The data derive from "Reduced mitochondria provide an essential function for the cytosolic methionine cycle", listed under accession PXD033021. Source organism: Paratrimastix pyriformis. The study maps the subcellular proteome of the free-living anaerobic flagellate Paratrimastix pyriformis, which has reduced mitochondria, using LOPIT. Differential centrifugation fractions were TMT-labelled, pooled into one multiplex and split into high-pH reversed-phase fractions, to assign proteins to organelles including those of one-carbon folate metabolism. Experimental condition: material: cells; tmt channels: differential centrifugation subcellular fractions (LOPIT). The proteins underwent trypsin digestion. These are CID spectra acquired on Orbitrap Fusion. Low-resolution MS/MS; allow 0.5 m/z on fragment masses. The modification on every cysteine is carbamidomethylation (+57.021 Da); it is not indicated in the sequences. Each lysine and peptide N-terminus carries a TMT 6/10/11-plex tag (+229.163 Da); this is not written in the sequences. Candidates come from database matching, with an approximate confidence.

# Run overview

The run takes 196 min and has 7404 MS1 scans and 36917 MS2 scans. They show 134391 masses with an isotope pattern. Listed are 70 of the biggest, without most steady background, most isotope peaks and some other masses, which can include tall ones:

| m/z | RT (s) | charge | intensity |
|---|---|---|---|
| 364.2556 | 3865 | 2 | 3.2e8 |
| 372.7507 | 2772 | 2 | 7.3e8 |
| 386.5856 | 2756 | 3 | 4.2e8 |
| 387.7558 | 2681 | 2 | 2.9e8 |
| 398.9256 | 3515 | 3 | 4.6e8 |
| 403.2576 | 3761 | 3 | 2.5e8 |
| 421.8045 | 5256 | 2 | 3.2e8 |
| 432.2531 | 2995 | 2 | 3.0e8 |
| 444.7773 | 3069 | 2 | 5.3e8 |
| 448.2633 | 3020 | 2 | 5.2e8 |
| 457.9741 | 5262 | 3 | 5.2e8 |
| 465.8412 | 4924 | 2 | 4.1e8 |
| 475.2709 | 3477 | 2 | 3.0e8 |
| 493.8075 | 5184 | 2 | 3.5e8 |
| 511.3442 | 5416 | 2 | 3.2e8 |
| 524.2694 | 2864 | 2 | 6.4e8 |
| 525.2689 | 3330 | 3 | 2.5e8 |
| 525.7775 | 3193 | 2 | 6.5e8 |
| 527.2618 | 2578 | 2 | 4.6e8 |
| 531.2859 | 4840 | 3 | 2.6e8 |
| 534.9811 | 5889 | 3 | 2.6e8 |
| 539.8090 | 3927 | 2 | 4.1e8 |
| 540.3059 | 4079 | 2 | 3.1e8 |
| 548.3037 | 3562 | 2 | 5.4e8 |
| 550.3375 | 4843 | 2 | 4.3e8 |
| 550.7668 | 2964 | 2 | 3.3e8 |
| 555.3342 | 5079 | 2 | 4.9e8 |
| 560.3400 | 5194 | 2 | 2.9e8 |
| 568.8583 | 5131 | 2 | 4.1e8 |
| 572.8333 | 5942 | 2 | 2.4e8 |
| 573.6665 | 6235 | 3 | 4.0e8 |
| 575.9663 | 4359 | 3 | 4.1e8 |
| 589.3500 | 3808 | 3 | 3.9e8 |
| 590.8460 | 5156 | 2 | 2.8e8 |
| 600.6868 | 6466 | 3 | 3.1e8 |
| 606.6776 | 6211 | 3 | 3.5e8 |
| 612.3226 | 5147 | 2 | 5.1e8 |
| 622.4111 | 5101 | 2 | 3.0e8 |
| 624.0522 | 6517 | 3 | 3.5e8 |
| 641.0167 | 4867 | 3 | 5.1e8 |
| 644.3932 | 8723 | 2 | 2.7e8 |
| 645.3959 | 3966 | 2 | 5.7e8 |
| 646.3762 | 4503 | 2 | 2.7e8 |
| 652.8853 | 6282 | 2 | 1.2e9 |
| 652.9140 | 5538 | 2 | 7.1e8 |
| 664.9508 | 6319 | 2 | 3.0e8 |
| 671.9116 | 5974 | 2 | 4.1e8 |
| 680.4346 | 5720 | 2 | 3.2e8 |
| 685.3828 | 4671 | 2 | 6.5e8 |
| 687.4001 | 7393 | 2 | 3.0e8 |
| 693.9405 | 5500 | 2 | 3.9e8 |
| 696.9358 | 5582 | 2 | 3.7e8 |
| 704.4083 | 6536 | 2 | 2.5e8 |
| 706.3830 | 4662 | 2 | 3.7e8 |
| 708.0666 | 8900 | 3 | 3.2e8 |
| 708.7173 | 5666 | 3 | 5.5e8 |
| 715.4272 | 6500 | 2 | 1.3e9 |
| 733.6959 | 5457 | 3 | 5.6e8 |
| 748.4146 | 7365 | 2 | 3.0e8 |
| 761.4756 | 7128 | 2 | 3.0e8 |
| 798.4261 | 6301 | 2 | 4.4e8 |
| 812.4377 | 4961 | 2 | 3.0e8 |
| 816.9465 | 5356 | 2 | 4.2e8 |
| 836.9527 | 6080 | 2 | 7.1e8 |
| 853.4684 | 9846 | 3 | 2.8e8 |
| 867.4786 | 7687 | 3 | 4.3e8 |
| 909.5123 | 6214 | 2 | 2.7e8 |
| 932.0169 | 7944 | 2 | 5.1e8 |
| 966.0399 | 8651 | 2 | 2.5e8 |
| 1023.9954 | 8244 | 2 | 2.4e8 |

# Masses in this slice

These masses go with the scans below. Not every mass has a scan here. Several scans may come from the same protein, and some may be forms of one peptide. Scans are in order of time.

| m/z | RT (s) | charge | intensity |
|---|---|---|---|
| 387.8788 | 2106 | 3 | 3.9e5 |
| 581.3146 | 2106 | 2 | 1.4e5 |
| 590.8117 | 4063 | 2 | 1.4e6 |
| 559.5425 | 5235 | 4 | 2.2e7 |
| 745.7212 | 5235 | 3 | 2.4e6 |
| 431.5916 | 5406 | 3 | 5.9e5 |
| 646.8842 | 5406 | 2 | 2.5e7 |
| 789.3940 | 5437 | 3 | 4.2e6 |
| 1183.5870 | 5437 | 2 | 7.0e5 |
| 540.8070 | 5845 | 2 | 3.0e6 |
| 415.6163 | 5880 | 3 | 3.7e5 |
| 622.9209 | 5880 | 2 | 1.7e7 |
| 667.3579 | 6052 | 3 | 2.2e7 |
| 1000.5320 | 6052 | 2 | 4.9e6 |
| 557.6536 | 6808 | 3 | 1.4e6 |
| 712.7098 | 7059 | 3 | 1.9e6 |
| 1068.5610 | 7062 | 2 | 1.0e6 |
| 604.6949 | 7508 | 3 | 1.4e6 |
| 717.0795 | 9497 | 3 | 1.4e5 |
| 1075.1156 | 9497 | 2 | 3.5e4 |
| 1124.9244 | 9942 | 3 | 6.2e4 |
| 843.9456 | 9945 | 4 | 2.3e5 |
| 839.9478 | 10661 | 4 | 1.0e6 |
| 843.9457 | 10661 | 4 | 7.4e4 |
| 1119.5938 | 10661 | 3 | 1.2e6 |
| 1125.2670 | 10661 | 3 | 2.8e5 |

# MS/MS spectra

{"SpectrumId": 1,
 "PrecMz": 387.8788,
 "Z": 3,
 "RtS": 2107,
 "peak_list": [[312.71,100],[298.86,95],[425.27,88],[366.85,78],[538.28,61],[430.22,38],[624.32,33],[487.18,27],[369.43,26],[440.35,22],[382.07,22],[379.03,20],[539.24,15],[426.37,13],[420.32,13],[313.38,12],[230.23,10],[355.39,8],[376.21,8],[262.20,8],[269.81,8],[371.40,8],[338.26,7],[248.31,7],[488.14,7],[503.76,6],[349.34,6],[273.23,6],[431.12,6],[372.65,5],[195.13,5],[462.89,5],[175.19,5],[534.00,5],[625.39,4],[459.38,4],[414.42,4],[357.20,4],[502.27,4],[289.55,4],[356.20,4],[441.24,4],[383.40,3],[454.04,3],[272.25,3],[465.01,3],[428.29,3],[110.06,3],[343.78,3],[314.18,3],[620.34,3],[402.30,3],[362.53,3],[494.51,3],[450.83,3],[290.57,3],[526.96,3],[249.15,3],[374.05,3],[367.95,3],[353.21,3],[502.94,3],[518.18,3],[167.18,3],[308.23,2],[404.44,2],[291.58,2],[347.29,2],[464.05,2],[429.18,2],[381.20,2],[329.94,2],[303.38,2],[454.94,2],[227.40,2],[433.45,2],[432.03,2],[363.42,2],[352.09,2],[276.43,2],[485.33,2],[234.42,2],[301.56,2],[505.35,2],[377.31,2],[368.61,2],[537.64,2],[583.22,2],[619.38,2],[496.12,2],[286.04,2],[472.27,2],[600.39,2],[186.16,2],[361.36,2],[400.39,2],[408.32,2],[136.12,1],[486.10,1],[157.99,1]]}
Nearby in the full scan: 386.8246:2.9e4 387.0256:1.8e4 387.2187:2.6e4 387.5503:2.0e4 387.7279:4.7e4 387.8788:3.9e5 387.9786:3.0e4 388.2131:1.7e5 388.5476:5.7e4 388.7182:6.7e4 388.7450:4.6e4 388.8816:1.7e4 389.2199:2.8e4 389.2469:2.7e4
Peak assignments: y1 +R = 175.19, y2 +S = 262.20, y3 +Y = 425.27, y4 +I = 538.28, y6++ +GH = 366.85, b2 +AE = 430.22, b3 +G = 487.18, b4 +H = 624.32, b4++ = 312.71, b5++ +I = 369.43, a1 = 273.23, prec-H2O+++ = 382.07, imm. H = 110.06, y3 isotope = 426.37, b3 isotope = 488.14, y4 isotope = 539.24, b4 isotope = 625.39
What it could be: {"AEGHIYSR": "99%"}
Source protein: Methionine gamma-lyase (PAPYR_5066, A0ABQ8UQM8)

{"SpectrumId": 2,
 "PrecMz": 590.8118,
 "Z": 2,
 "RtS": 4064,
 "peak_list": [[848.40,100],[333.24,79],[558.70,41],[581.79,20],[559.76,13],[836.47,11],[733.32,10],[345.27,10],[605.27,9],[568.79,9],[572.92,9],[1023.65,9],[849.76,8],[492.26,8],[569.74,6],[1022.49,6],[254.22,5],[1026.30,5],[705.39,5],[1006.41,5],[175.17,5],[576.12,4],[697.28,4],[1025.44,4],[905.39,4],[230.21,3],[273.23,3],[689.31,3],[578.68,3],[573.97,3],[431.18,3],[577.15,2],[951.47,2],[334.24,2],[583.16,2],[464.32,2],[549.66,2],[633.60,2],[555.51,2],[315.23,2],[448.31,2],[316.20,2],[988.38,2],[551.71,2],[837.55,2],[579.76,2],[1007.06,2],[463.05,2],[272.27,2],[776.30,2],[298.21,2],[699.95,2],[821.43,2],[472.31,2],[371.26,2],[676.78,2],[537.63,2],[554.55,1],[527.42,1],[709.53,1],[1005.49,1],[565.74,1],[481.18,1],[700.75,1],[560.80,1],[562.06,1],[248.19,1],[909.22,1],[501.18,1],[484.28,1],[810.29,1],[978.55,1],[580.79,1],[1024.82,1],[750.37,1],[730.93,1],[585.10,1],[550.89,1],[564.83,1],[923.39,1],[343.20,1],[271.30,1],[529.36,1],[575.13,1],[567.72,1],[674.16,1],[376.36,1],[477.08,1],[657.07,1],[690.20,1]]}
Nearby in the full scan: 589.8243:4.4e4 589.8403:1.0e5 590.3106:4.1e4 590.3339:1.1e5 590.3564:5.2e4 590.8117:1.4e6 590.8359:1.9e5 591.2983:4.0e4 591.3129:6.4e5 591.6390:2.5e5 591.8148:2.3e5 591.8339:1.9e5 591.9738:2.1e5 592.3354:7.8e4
Peak assignments: y1 +R = 175.17, y3 +GT = 333.24, y4 +D = 448.31, y5 +Q = 576.12, y6 +I = 689.31, y7 +F = 836.47, b2 +DF = 492.26, b3 +I = 605.27, b4 +Q = 733.32, b5 +D = 848.40, b6 +G = 905.39, b7 +T = 1006.41, y3-H2O = 315.23, y4-NH3 = 431.18, a2 = 464.32, a4 = 705.39, b1 or y6++ = 345.27, prec-H2O++ = 581.79, y6 isotope = 690.20, y7 isotope = 837.55
What it could be: {"DFIQDGTR": "99%"}
Source protein: alpha-1,6-mannosyl-glycoprotein 6-beta-N-acetylglucosaminyltransferase (PAPYR_1100, A0ABQ8UUD4)

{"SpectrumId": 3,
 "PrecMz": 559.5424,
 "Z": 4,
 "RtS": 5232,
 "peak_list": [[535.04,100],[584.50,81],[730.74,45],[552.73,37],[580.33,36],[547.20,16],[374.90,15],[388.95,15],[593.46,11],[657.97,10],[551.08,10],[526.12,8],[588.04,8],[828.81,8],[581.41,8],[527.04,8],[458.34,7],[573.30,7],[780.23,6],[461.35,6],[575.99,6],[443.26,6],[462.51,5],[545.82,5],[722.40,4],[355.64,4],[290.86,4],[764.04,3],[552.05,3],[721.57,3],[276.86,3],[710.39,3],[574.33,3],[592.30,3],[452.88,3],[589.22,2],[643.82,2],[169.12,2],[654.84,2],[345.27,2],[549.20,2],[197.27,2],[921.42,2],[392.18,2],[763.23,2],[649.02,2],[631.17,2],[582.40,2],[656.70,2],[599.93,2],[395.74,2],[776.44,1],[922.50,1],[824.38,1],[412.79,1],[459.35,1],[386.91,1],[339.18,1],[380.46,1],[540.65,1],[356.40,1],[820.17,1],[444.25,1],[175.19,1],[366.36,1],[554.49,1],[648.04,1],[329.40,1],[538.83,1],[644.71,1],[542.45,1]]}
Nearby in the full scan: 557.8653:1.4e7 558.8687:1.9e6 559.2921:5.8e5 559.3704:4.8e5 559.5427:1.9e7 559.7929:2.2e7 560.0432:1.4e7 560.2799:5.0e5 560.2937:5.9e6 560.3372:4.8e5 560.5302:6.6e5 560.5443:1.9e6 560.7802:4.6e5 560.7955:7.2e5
Peak assignments: y3 +AVR = 345.27, y4 +I = 458.34, y5 +D = 573.30, y6 +H = 710.39, y8 +PN = 921.42, y8++ = 461.35, y9++ +F = 535.04, y12++ +FED = 730.74, y14+++ +PV = 552.73, b2 +VN = 443.26, b3 +H = 580.33, b5++ +PV = 388.95, b8++ +FED = 584.50, b9++ +F = 657.97, b13+++ = 593.46, b2 isotope = 444.25, y4 isotope = 459.35, y5 isotope = 574.33, b3 isotope = 581.41, y8 isotope = 922.50
What it could be: {"VNHPVFEDFPNHDIAVR": "99%"}
Source protein: Methionine gamma-lyase (PAPYR_5066, A0ABQ8UQM8)

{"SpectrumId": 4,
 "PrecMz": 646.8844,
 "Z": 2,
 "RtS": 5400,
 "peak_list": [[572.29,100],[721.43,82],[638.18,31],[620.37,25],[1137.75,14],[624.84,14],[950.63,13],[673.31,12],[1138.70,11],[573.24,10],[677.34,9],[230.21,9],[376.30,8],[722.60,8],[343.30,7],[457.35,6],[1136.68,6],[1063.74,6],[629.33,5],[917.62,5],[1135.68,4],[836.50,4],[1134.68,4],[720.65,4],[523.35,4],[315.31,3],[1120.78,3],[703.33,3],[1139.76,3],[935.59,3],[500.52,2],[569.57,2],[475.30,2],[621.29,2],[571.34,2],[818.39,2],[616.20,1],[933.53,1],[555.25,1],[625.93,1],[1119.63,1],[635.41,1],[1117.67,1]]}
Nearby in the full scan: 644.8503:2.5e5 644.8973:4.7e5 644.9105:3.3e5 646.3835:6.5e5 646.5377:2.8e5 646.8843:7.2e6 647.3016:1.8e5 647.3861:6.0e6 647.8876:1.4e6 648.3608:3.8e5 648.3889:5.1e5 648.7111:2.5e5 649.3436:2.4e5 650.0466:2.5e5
Peak assignments: y1 +K = 376.30, y2 +F = 523.35, y3 +P = 620.37, y4 +T = 721.43, y5 +D = 836.50, y6 +N = 950.63, b1 +L = 343.30, b2 +N = 457.35, b3 +D = 572.29, b4 +T = 673.31, b6 +PF = 917.62, y6-NH3 = 933.53, b3-NH3 = 555.25, a1 = 315.31, prec-H2O++ = 638.18, b3 isotope = 573.24, y3 isotope = 621.29, y4 isotope = 722.60
What it could be: {"LNDTPFK": "99%"}
Source protein: RNA recognition motif protein (PAPYR_944, A0ABQ8UX42)

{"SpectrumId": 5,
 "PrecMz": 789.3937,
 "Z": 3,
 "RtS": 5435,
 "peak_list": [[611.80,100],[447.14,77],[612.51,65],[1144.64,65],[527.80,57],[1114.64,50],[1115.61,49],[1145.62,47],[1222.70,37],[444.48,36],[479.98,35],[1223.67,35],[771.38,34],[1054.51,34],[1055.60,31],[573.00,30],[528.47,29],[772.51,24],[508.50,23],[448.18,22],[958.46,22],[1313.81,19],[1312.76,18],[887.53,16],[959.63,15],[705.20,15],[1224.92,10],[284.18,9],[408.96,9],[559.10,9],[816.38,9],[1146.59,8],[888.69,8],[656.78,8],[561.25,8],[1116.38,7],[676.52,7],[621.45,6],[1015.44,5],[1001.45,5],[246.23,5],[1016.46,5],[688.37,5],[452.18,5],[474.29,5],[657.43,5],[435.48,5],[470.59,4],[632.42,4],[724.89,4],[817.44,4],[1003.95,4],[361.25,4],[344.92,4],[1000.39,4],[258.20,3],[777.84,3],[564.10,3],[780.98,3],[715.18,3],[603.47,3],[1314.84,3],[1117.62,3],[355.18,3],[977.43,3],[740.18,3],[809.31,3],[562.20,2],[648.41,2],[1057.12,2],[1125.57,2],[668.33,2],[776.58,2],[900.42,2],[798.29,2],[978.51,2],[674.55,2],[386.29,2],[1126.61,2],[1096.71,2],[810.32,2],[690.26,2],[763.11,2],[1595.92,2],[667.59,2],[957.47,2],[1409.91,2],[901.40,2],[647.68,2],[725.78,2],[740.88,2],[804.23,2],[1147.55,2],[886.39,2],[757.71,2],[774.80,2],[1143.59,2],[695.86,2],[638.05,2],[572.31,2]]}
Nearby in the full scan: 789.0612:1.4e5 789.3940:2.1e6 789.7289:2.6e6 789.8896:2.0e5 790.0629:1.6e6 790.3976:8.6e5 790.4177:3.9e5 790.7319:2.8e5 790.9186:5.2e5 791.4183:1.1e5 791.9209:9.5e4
Peak assignments: y2 +AR = 246.23, y3 +D = 361.25, y4 +L = 474.29, y5 +E = 603.47, y6 +A = 674.55, y7 +P = 771.38, y7++ = 386.29, y8 +E = 900.42, y9 +G = 957.47, y10 +P = 1054.51, y10++ = 527.80, y11 +A = 1125.57, y12 +P = 1222.70, y12++ = 611.80, y13++ +E = 676.52, y14++ +G = 705.20, b2 +TL = 444.48, b4 +DE = 688.37, b5 +Q = 816.38, b5++ = 408.96, b6 +A = 887.53, b7 +A = 958.46, b8 +G = 1015.44, b8++ = 508.50, b9 +E = 1144.64, b9++ = 573.00, b10++ +P = 621.45, b11 +A = 1312.76, b12 +P = 1409.91, b14 +GE = 1595.92, b20++ = 1096.71, b5 isotope = 817.44, b6 isotope = 888.69, b7 isotope = 959.63, b9 isotope = 1145.62, y12 isotope = 1223.67, b11 isotope = 1313.81
What it could be: {"TLDEQAAGEPAPGEPAELDAR": "99%"}
Source protein: RNA recognition motif protein (PAPYR_944, A0ABQ8UX42)

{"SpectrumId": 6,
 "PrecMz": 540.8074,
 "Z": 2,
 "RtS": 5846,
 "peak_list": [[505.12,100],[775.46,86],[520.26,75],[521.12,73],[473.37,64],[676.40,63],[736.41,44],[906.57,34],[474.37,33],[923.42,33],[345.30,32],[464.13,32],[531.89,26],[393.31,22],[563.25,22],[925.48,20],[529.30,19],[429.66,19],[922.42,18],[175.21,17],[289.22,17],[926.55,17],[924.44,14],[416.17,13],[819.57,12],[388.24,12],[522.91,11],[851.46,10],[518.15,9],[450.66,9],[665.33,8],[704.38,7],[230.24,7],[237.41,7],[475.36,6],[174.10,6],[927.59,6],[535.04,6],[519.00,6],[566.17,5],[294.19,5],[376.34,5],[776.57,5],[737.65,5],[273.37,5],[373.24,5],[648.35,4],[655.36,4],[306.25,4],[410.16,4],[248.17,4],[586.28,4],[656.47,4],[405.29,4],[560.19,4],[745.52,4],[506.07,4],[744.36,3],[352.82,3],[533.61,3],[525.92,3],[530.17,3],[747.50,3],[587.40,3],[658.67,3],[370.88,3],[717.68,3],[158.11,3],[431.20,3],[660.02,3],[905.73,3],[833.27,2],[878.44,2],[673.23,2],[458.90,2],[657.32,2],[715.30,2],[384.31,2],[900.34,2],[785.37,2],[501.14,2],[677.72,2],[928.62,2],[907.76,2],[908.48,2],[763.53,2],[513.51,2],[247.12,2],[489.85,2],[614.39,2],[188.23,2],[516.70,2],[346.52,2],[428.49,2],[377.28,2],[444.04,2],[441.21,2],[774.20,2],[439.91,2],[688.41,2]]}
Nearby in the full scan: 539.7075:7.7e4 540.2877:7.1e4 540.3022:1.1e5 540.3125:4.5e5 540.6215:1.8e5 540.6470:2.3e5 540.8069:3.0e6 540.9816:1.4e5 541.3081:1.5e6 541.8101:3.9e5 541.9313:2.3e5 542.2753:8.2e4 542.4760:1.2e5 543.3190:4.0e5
Peak assignments: y1 +R = 175.21, y2 +M = 306.25, y3 +V = 405.29, y4 +L = 518.15, y5 +F = 665.33, y6 +A = 736.41, b1 +D = 345.30, b2 +A = 416.17, b3 +F = 563.25, b4 +L = 676.40, b5 +V = 775.46, b6 +M = 906.57, y1-NH3 = 158.11, y2-NH3 = 289.22, a2 or y3-NH3 = 388.24, prec-H2O++ = 531.89, b5 isotope = 776.57, b6 isotope = 907.76
What it could be: {"DAFLVMR": "99%"}
Source protein: Methionine gamma-lyase (PAPYR_5066, A0ABQ8UQM8)

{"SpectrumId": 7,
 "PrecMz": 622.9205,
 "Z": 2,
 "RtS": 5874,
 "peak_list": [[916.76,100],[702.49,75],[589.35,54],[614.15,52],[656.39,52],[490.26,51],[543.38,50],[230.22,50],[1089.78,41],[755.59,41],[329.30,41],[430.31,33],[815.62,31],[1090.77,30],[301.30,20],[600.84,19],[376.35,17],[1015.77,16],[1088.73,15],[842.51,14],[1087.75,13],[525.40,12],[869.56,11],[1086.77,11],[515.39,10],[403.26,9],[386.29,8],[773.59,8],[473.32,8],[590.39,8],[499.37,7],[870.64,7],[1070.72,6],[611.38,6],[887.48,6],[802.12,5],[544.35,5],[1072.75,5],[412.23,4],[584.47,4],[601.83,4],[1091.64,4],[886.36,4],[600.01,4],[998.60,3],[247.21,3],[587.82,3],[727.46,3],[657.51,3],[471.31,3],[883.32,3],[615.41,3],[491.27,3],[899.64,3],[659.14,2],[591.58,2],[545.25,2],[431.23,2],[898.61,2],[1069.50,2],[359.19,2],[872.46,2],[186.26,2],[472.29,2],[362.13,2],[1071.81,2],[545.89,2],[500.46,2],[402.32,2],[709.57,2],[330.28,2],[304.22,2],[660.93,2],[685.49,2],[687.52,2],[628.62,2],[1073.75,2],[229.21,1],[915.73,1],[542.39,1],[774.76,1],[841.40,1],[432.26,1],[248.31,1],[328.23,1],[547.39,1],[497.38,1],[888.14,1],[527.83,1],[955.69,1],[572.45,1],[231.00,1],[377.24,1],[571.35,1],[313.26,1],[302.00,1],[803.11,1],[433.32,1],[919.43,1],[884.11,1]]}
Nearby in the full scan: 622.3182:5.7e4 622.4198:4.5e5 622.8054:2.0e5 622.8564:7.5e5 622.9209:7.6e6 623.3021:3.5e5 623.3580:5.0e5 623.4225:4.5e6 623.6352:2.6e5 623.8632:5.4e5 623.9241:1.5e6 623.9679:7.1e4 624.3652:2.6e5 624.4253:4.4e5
Peak assignments: y1 +K = 376.35, y2 +N = 490.26, y3 +V = 589.35, y4 +L = 702.49, y5 +I = 815.62, y6 +T = 916.76, b1 +V = 329.30, b2 +T = 430.31, b3 +I = 543.38, b4 +L = 656.39, b5 +V = 755.59, b6 +N = 869.56, y1-NH3 = 359.19, y2-NH3 = 473.32, y6-H2O = 898.61, y6-NH3 = 899.64, b2-H2O = 412.23, b3-H2O = 525.40, a1 = 301.30, a3 = 515.39, prec-H2O++ = 614.15, y1 isotope = 377.24, b2 isotope = 431.23, y2 isotope = 491.27, b3 isotope = 544.35, y3 isotope = 590.39, b4 isotope = 657.51, b6 isotope = 870.64
What it could be: {"VTILVNK": "99%"}
Source protein: RNA recognition motif protein (PAPYR_944, A0ABQ8UX42)

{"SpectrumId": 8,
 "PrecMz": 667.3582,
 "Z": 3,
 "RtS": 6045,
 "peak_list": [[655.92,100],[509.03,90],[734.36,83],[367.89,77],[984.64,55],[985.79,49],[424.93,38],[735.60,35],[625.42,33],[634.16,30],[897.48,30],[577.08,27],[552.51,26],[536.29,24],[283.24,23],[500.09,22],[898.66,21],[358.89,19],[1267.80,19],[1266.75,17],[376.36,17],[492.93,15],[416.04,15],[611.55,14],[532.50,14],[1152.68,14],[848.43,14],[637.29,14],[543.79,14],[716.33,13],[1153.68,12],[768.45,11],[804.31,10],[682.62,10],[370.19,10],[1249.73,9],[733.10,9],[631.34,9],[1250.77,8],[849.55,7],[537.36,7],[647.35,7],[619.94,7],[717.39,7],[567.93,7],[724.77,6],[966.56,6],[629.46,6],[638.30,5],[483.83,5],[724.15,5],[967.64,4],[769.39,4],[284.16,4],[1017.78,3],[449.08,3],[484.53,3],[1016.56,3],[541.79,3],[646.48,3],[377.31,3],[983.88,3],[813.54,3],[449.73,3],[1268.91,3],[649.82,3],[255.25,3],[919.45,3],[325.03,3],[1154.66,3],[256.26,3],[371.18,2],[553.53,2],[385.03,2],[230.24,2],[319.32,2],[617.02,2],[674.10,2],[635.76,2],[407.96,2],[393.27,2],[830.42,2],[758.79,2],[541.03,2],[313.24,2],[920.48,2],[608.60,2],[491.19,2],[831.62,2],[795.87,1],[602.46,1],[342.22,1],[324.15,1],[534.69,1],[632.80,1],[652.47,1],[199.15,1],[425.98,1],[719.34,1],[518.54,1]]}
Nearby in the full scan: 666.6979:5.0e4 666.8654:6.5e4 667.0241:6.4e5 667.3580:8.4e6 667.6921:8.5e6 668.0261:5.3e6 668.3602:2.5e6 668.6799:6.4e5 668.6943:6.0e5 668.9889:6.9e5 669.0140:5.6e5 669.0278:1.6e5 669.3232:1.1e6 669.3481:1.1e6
Peak assignments: y1 +K = 376.36, y2 +C = 536.29, y3 +T = 637.29, y4 +P = 734.36, y4++ = 367.89, y5 +N = 848.43, y5++ = 424.93, y6 +A = 919.45, y7 +P = 1016.56, y7++ = 509.03, y8++ +S = 552.51, y9++ +E = 617.02, b4 = 768.45, b5 +E = 897.48, b6 +S = 984.64, b6++ = 492.93, b8 +PA = 1152.68, b8++ = 577.08, b9 +N = 1266.75, b9++ = 634.16, b10++ +P = 682.62, b11++ +T = 733.10, y4-H2O = 716.33, b6-H2O = 966.56, b6-H2O++ = 483.83, b7-H2O++ = 532.50, b8-H2O++ = 567.93, y12++ or b12-H2O++ = 804.31, y1 isotope = 377.31, y2 isotope = 537.36, y3 isotope = 638.30, b4 isotope = 769.39, y5 isotope = 849.55, b5 isotope = 898.66, y6 isotope = 920.48, b6-H2O isotope = 967.64, b8 isotope = 1153.68
What it could be: {"YVYLESPANPTCK": "99%"}
Source protein: Methionine gamma-lyase (PAPYR_5066, A0ABQ8UQM8)

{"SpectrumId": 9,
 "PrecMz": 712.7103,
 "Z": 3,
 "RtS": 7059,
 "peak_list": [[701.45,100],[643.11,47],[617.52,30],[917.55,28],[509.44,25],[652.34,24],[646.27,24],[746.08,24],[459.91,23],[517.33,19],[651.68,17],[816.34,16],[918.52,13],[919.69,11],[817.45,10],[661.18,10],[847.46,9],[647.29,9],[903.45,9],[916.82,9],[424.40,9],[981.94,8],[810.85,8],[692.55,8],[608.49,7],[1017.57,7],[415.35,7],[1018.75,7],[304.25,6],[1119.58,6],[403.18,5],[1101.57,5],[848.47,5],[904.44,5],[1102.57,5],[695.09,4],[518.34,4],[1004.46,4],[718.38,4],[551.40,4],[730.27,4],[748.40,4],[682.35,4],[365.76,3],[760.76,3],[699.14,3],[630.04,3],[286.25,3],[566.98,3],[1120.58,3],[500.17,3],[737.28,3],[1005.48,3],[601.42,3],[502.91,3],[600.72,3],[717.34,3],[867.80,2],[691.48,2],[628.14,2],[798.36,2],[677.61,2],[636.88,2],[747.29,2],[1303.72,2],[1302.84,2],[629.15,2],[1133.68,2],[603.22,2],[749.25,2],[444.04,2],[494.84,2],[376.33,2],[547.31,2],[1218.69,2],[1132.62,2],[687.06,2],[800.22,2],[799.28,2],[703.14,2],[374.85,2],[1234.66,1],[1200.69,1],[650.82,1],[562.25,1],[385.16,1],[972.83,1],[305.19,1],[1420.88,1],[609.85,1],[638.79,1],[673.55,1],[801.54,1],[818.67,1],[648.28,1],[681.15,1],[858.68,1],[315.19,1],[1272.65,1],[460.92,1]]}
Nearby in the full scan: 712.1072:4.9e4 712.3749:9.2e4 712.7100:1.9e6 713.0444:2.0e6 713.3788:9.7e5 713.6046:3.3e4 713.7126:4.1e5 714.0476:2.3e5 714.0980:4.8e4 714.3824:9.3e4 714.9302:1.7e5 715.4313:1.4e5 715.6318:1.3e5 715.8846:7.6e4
Peak assignments: y2 +ER = 304.25, y3 +V = 403.18, y4 +N = 517.33, y5 +E = 646.27, y6 +A = 717.34, y7 +V = 816.34, y8 +S = 903.45, y9 +T = 1004.46, y9++ = 502.91, y10 +D = 1119.58, b5 = 748.40, b6 +V = 847.46, b6++ = 424.40, b7++ +A = 459.91, b8 +V = 1017.57, b8++ = 509.44, b9 +D = 1132.62, b9++ = 566.98, b10++ +T = 617.52, b13++ +SVA = 746.08, b14++ +E = 810.85, b16++ +NV = 916.82, b17++ +E = 981.94, y7-H2O = 798.36, b12-H2O++ = 701.45, b11-H2O++ or b11-NH3++ = 652.34, b11++ or b4 = 661.18, y4 isotope = 518.34, y5 isotope = 647.29, b5 isotope = 749.25, y7 isotope = 817.45, b6 isotope = 848.47, y8 isotope = 904.44, y9 isotope = 1005.48, y10 isotope = 1120.58
What it could be: {"FGINSVAVDTSVAENVER": "99%"}
Source protein: Methionine gamma-lyase (PAPYR_5066, A0ABQ8UQM8)

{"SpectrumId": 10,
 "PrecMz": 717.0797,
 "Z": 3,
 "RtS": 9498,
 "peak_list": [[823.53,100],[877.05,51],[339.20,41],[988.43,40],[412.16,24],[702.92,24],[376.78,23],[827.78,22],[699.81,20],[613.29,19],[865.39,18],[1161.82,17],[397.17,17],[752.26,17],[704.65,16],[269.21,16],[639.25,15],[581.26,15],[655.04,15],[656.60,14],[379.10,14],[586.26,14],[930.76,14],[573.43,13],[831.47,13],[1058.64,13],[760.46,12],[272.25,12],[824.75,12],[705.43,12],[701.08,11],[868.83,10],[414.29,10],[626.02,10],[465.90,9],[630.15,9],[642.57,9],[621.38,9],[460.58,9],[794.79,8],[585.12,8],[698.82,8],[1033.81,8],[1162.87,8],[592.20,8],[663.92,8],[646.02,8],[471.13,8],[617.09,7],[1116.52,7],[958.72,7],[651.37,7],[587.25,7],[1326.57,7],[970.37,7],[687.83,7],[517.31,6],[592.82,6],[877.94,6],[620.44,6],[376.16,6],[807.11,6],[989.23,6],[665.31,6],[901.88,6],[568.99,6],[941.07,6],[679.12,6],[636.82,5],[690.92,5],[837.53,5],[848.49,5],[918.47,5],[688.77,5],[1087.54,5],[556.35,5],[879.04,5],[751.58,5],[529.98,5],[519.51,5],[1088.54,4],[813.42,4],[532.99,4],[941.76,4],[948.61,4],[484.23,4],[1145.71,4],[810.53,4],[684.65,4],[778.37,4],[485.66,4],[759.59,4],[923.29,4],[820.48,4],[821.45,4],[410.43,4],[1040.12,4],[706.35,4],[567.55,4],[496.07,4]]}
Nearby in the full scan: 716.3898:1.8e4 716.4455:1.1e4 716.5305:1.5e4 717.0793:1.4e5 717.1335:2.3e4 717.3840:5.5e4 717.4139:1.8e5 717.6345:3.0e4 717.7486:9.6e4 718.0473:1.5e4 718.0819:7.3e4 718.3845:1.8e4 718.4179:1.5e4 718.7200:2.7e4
Peak assignments: y2 +SY = 269.21, y3 +Q = 397.17, y8 = 820.48, y10 +PA = 988.43, y11 +Q = 1116.52, y13 +PL = 1326.57, b2 +AL = 414.29, b4 +PQ = 639.25, b6 +LA = 823.53, b8 +PL = 1033.81, b9 +Q = 1161.82, b9++ = 581.26, b10++ +P = 630.15, b15++ = 827.78, b16++ +V = 877.05, b17++ +Q = 941.07, y3-H2O = 379.10, y5-NH3 = 592.20, b11-H2O++ = 656.60, b9 isotope = 1162.87
What it could be: {"ALPQLAPLQPAGGPLVQSY": "99%"}
Source protein: alpha-1,6-mannosyl-glycoprotein 6-beta-N-acetylglucosaminyltransferase (PAPYR_1100, A0ABQ8UUD4)

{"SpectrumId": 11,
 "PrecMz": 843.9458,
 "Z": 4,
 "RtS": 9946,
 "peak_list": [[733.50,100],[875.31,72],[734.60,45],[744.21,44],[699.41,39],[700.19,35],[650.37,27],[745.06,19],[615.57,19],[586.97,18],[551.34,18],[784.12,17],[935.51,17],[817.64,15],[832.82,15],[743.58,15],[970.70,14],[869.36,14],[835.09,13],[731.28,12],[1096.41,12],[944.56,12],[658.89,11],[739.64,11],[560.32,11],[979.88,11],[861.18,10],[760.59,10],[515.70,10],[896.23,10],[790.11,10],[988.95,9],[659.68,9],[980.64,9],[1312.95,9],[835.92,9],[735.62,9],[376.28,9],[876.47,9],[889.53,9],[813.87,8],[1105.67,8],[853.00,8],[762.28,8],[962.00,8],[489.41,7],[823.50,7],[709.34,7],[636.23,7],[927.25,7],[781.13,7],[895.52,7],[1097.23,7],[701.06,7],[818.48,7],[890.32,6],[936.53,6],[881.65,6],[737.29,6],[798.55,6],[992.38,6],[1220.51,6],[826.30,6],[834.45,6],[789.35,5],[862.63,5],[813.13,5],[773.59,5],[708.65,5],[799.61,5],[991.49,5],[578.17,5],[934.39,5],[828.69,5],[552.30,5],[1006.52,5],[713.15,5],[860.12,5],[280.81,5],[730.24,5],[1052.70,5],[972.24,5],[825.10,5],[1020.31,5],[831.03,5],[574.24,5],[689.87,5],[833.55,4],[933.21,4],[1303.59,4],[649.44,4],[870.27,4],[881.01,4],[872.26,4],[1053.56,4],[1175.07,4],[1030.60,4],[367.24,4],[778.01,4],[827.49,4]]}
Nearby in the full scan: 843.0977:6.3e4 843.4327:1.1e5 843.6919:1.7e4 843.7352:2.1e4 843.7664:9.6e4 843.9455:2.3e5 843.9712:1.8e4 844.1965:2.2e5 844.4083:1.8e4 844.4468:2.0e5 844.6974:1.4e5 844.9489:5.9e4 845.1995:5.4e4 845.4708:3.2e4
Peak assignments: y1 +K = 376.28, y2 +L = 489.41, y3 +F = 636.23, y4 +P = 733.50, y5 +T = 834.45, y6 +T = 935.51, y7 +A = 1006.52, y18++ = 979.88, b7 = 1030.60, b9++ +AA = 586.97, b16++ = 889.53, y18-H2O++ = 970.70, y4 isotope = 734.60, y6 isotope = 936.53
What it could be: {"IMANIEEAAGSVAFGSGM(+15.99)GAVSAATTPFLK": "90%"}
Source protein: Methionine gamma-lyase (PAPYR_5066, A0ABQ8UQM8)

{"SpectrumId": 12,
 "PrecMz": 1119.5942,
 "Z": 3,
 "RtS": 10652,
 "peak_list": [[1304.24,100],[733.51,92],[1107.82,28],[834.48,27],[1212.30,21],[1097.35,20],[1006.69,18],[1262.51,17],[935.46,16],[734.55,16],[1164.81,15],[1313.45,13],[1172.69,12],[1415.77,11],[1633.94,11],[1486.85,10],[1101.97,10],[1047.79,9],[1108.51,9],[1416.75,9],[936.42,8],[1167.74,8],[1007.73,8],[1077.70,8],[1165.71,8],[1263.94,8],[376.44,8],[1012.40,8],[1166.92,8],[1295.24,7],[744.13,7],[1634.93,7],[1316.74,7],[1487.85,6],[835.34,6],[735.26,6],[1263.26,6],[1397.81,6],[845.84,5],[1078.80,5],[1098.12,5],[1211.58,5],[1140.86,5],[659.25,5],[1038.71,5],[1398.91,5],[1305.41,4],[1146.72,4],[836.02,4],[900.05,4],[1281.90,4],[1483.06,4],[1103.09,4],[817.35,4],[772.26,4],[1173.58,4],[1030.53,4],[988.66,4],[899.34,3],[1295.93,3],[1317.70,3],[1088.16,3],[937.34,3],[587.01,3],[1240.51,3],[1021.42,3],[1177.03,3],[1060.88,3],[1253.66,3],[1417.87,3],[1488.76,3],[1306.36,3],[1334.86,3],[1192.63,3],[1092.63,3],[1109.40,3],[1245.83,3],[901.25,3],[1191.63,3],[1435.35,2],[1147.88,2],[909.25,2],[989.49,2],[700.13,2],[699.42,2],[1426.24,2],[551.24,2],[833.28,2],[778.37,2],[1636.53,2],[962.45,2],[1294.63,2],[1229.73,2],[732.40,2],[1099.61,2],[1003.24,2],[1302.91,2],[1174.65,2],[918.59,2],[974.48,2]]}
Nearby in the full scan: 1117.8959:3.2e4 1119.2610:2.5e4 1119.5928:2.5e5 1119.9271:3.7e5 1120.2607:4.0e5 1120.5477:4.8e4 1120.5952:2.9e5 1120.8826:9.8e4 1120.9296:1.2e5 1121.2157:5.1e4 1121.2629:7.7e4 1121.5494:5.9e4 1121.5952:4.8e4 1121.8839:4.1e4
Relative to scan 11, this peptide measures about 15.99 Da lighter. Shared peaks include scan 11's b7, y1, y4 and y7.
Peak assignments: y1 +K = 376.44, y4 +PFL = 733.51, y7 +ATT = 1006.69, y8 +A = 1077.70, y9 +S = 1164.81, y10 +V = 1263.94, y11 +A = 1334.86, b7 = 1030.53, b9 +AA = 1172.69, b10 +G = 1229.73, b11 +S = 1316.74, b12 +V = 1415.77, b13 +A = 1486.85, b14 +F = 1633.94, b20++ = 1047.79, b21++ +V = 1097.35, b25++ = 1262.51, y7-H2O = 988.66, y9-H2O = 1146.72, y10-H2O = 1245.83, y4 isotope = 734.55, y7-H2O isotope = 989.49, y7 isotope = 1007.73, y8 isotope = 1078.80, y9-H2O isotope = 1147.88, y9 isotope = 1165.71, b9 isotope = 1173.58, b11 isotope = 1317.70, b12 isotope = 1416.75, b13 isotope = 1487.85, b14 isotope = 1634.93
What it could be: {"IMANIEEAAGSVAFGSGMGAVSAATTPFLK": "99%"}
Source protein: Methionine gamma-lyase (PAPYR_5066, A0ABQ8UQM8)

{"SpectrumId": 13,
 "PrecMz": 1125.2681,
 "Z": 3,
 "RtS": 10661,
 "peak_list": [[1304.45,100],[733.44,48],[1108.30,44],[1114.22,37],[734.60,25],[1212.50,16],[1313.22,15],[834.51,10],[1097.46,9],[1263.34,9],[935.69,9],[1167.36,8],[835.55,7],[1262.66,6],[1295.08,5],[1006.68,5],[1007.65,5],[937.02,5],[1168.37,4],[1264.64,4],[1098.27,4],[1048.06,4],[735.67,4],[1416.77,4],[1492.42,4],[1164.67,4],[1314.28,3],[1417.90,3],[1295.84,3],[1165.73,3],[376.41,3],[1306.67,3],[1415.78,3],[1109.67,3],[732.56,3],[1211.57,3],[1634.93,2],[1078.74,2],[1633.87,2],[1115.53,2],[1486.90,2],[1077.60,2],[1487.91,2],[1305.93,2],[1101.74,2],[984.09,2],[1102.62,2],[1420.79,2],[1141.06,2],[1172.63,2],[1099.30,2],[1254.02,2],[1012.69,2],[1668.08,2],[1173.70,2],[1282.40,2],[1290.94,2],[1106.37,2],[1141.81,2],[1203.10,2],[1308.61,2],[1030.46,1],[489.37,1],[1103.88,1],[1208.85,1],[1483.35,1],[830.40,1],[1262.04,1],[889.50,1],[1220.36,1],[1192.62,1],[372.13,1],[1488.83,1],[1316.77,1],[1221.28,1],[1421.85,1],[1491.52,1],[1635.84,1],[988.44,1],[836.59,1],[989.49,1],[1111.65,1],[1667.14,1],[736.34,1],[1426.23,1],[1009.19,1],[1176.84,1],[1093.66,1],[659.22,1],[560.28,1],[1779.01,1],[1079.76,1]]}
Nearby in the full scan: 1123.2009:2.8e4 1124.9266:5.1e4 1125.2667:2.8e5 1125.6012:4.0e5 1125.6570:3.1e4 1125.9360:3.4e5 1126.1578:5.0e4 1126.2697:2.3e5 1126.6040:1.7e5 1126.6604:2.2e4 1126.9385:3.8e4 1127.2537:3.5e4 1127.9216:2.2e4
Peak assignments: y1 +K = 376.41, y4 +PFL = 733.44, y5 +T = 834.51, y6 +T = 935.69, y7 +A = 1006.68, y8 +A = 1077.60, y9 +S = 1164.67, b12 = 1415.78, b13 +A = 1486.90, b14 +F = 1633.87, b10-H2O = 1211.57, b10-NH3 = 1212.50, y4 isotope = 734.60, y5 isotope = 835.55, y9 isotope = 1165.73, b13 isotope = 1487.91, b14 isotope = 1634.93
What it could be: {"IMANIEEAAGSVAFGSGM(+15.99)GAVSAATTPFLK via the M+1 peak": "90%"}
Source protein: Methionine gamma-lyase (PAPYR_5066, A0ABQ8UQM8)

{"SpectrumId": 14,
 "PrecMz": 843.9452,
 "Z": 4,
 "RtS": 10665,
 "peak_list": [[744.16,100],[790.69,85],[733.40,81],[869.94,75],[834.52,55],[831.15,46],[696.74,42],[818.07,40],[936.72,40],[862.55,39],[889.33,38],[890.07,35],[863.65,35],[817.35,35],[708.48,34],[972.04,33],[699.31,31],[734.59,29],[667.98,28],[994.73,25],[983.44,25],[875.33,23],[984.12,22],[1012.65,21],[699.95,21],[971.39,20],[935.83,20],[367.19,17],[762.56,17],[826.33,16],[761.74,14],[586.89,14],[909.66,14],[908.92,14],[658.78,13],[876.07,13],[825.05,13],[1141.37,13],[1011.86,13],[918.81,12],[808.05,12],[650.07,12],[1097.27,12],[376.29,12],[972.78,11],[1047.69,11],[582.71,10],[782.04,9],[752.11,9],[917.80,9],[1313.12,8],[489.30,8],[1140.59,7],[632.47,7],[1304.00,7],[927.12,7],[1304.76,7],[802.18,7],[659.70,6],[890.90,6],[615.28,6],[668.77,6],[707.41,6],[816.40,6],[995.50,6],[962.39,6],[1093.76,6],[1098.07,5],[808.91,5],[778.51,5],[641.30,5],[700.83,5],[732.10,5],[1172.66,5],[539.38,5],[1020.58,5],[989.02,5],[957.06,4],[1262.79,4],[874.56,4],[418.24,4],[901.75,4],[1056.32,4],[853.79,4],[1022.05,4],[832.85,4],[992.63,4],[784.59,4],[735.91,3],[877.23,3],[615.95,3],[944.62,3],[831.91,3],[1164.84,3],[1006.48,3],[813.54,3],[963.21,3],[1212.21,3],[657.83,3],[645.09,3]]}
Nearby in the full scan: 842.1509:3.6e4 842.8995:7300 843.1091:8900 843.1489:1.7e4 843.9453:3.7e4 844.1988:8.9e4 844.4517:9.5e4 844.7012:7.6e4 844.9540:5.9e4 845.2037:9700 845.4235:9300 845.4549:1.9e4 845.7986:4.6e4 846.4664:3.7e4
Same precursor as scan 11, but 12 min later. Shared peaks include scan 11's b16++, y1, y2, y4, y5 and y7.
Peak assignments: y1 +K = 376.29, y2 +L = 489.30, y4 +PF = 733.40, y4++ = 367.19, y5 +T = 834.52, y7 +AT = 1006.48, y11++ = 667.98, y12++ +G = 696.74, b9 = 1172.66, b16++ = 889.33, b7-H2O = 1012.65, b17-H2O++ = 908.92, y4 isotope = 734.59
What it could be: {"IMANIEEAAGSVAFGSGM(+15.99)GAVSAATTPFLK": "90%"}
Source protein: Methionine gamma-lyase (PAPYR_5066, A0ABQ8UQM8)

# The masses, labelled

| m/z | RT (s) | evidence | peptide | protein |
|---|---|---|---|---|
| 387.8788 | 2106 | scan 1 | AEGHIYSR | Methionine gamma-lyase (A0ABQ8UQM8) |
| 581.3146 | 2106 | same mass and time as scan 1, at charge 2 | AEGHIYSR | Methionine gamma-lyase (A0ABQ8UQM8) |
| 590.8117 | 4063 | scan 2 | DFIQDGTR | alpha-1,6-mannosyl-glycoprotein 6-beta-N-acetylglucosaminyltransferase (A0ABQ8UUD4) |
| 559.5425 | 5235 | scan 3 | VNHPVFEDFPNHDIAVR | Methionine gamma-lyase (A0ABQ8UQM8) |
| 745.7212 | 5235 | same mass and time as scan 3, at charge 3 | VNHPVFEDFPNHDIAVR | Methionine gamma-lyase (A0ABQ8UQM8) |
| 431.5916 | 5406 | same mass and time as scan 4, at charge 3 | LNDTPFK | RNA recognition motif protein (A0ABQ8UX42) |
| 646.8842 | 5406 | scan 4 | LNDTPFK | RNA recognition motif protein (A0ABQ8UX42) |
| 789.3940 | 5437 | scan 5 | TLDEQAAGEPAPGEPAELDAR | RNA recognition motif protein (A0ABQ8UX42) |
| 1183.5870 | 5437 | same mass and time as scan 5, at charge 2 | TLDEQAAGEPAPGEPAELDAR | RNA recognition motif protein (A0ABQ8UX42) |
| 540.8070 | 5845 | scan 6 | DAFLVMR | Methionine gamma-lyase (A0ABQ8UQM8) |
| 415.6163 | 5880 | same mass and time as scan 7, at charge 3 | VTILVNK | RNA recognition motif protein (A0ABQ8UX42) |
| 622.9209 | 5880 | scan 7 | VTILVNK | RNA recognition motif protein (A0ABQ8UX42) |
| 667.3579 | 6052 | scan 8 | YVYLESPANPTCK | Methionine gamma-lyase (A0ABQ8UQM8) |
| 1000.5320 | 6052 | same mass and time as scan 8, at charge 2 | YVYLESPANPTCK | Methionine gamma-lyase (A0ABQ8UQM8) |
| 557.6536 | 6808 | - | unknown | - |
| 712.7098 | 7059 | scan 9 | FGINSVAVDTSVAENVER | Methionine gamma-lyase (A0ABQ8UQM8) |
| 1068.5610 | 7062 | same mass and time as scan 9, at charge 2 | FGINSVAVDTSVAENVER | Methionine gamma-lyase (A0ABQ8UQM8) |
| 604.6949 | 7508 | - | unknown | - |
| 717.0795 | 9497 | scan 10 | ALPQLAPLQPAGGPLVQSY | alpha-1,6-mannosyl-glycoprotein 6-beta-N-acetylglucosaminyltransferase (A0ABQ8UUD4) |
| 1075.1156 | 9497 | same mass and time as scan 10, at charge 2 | ALPQLAPLQPAGGPLVQSY | alpha-1,6-mannosyl-glycoprotein 6-beta-N-acetylglucosaminyltransferase (A0ABQ8UUD4) |
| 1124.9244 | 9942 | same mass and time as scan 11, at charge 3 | IMANIEEAAGSVAFGSGM(+15.99)GAVSAATTPFLK | Methionine gamma-lyase (A0ABQ8UQM8) |
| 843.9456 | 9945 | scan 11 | IMANIEEAAGSVAFGSGM(+15.99)GAVSAATTPFLK | Methionine gamma-lyase (A0ABQ8UQM8) |
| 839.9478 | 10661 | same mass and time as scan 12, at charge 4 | IMANIEEAAGSVAFGSGMGAVSAATTPFLK | Methionine gamma-lyase (A0ABQ8UQM8) |
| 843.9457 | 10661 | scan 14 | IMANIEEAAGSVAFGSGM(+15.99)GAVSAATTPFLK | Methionine gamma-lyase (A0ABQ8UQM8) |
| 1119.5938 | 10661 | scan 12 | IMANIEEAAGSVAFGSGMGAVSAATTPFLK | Methionine gamma-lyase (A0ABQ8UQM8) |
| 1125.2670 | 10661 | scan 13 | IMANIEEAAGSVAFGSGM(+15.99)GAVSAATTPFLK via the M+1 peak | Methionine gamma-lyase (A0ABQ8UQM8) |

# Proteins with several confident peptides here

- Scans 1, 3, 6, 8, 9, 11, 12, 13 and 14: 6 peptides of Methionine gamma-lyase (PAPYR_5066, A0ABQ8UQM8). These scans cover residues 104-111, 123-152, 178-195, 205-217, 302-308 and 340-356 of its 450 residues.
- Scans 2 and 10: 2 peptides of alpha-1,6-mannosyl-glycoprotein 6-beta-N-acetylglucosaminyltransferase (PAPYR_1100, A0ABQ8UUD4). These scans cover residues 6-13 and 369-387 of its 463 residues.
- Scans 4, 5 and 7: 3 peptides of RNA recognition motif protein (PAPYR_944, A0ABQ8UX42). These scans cover residues 71-91, 120-126 and 151-157 of its 208 residues.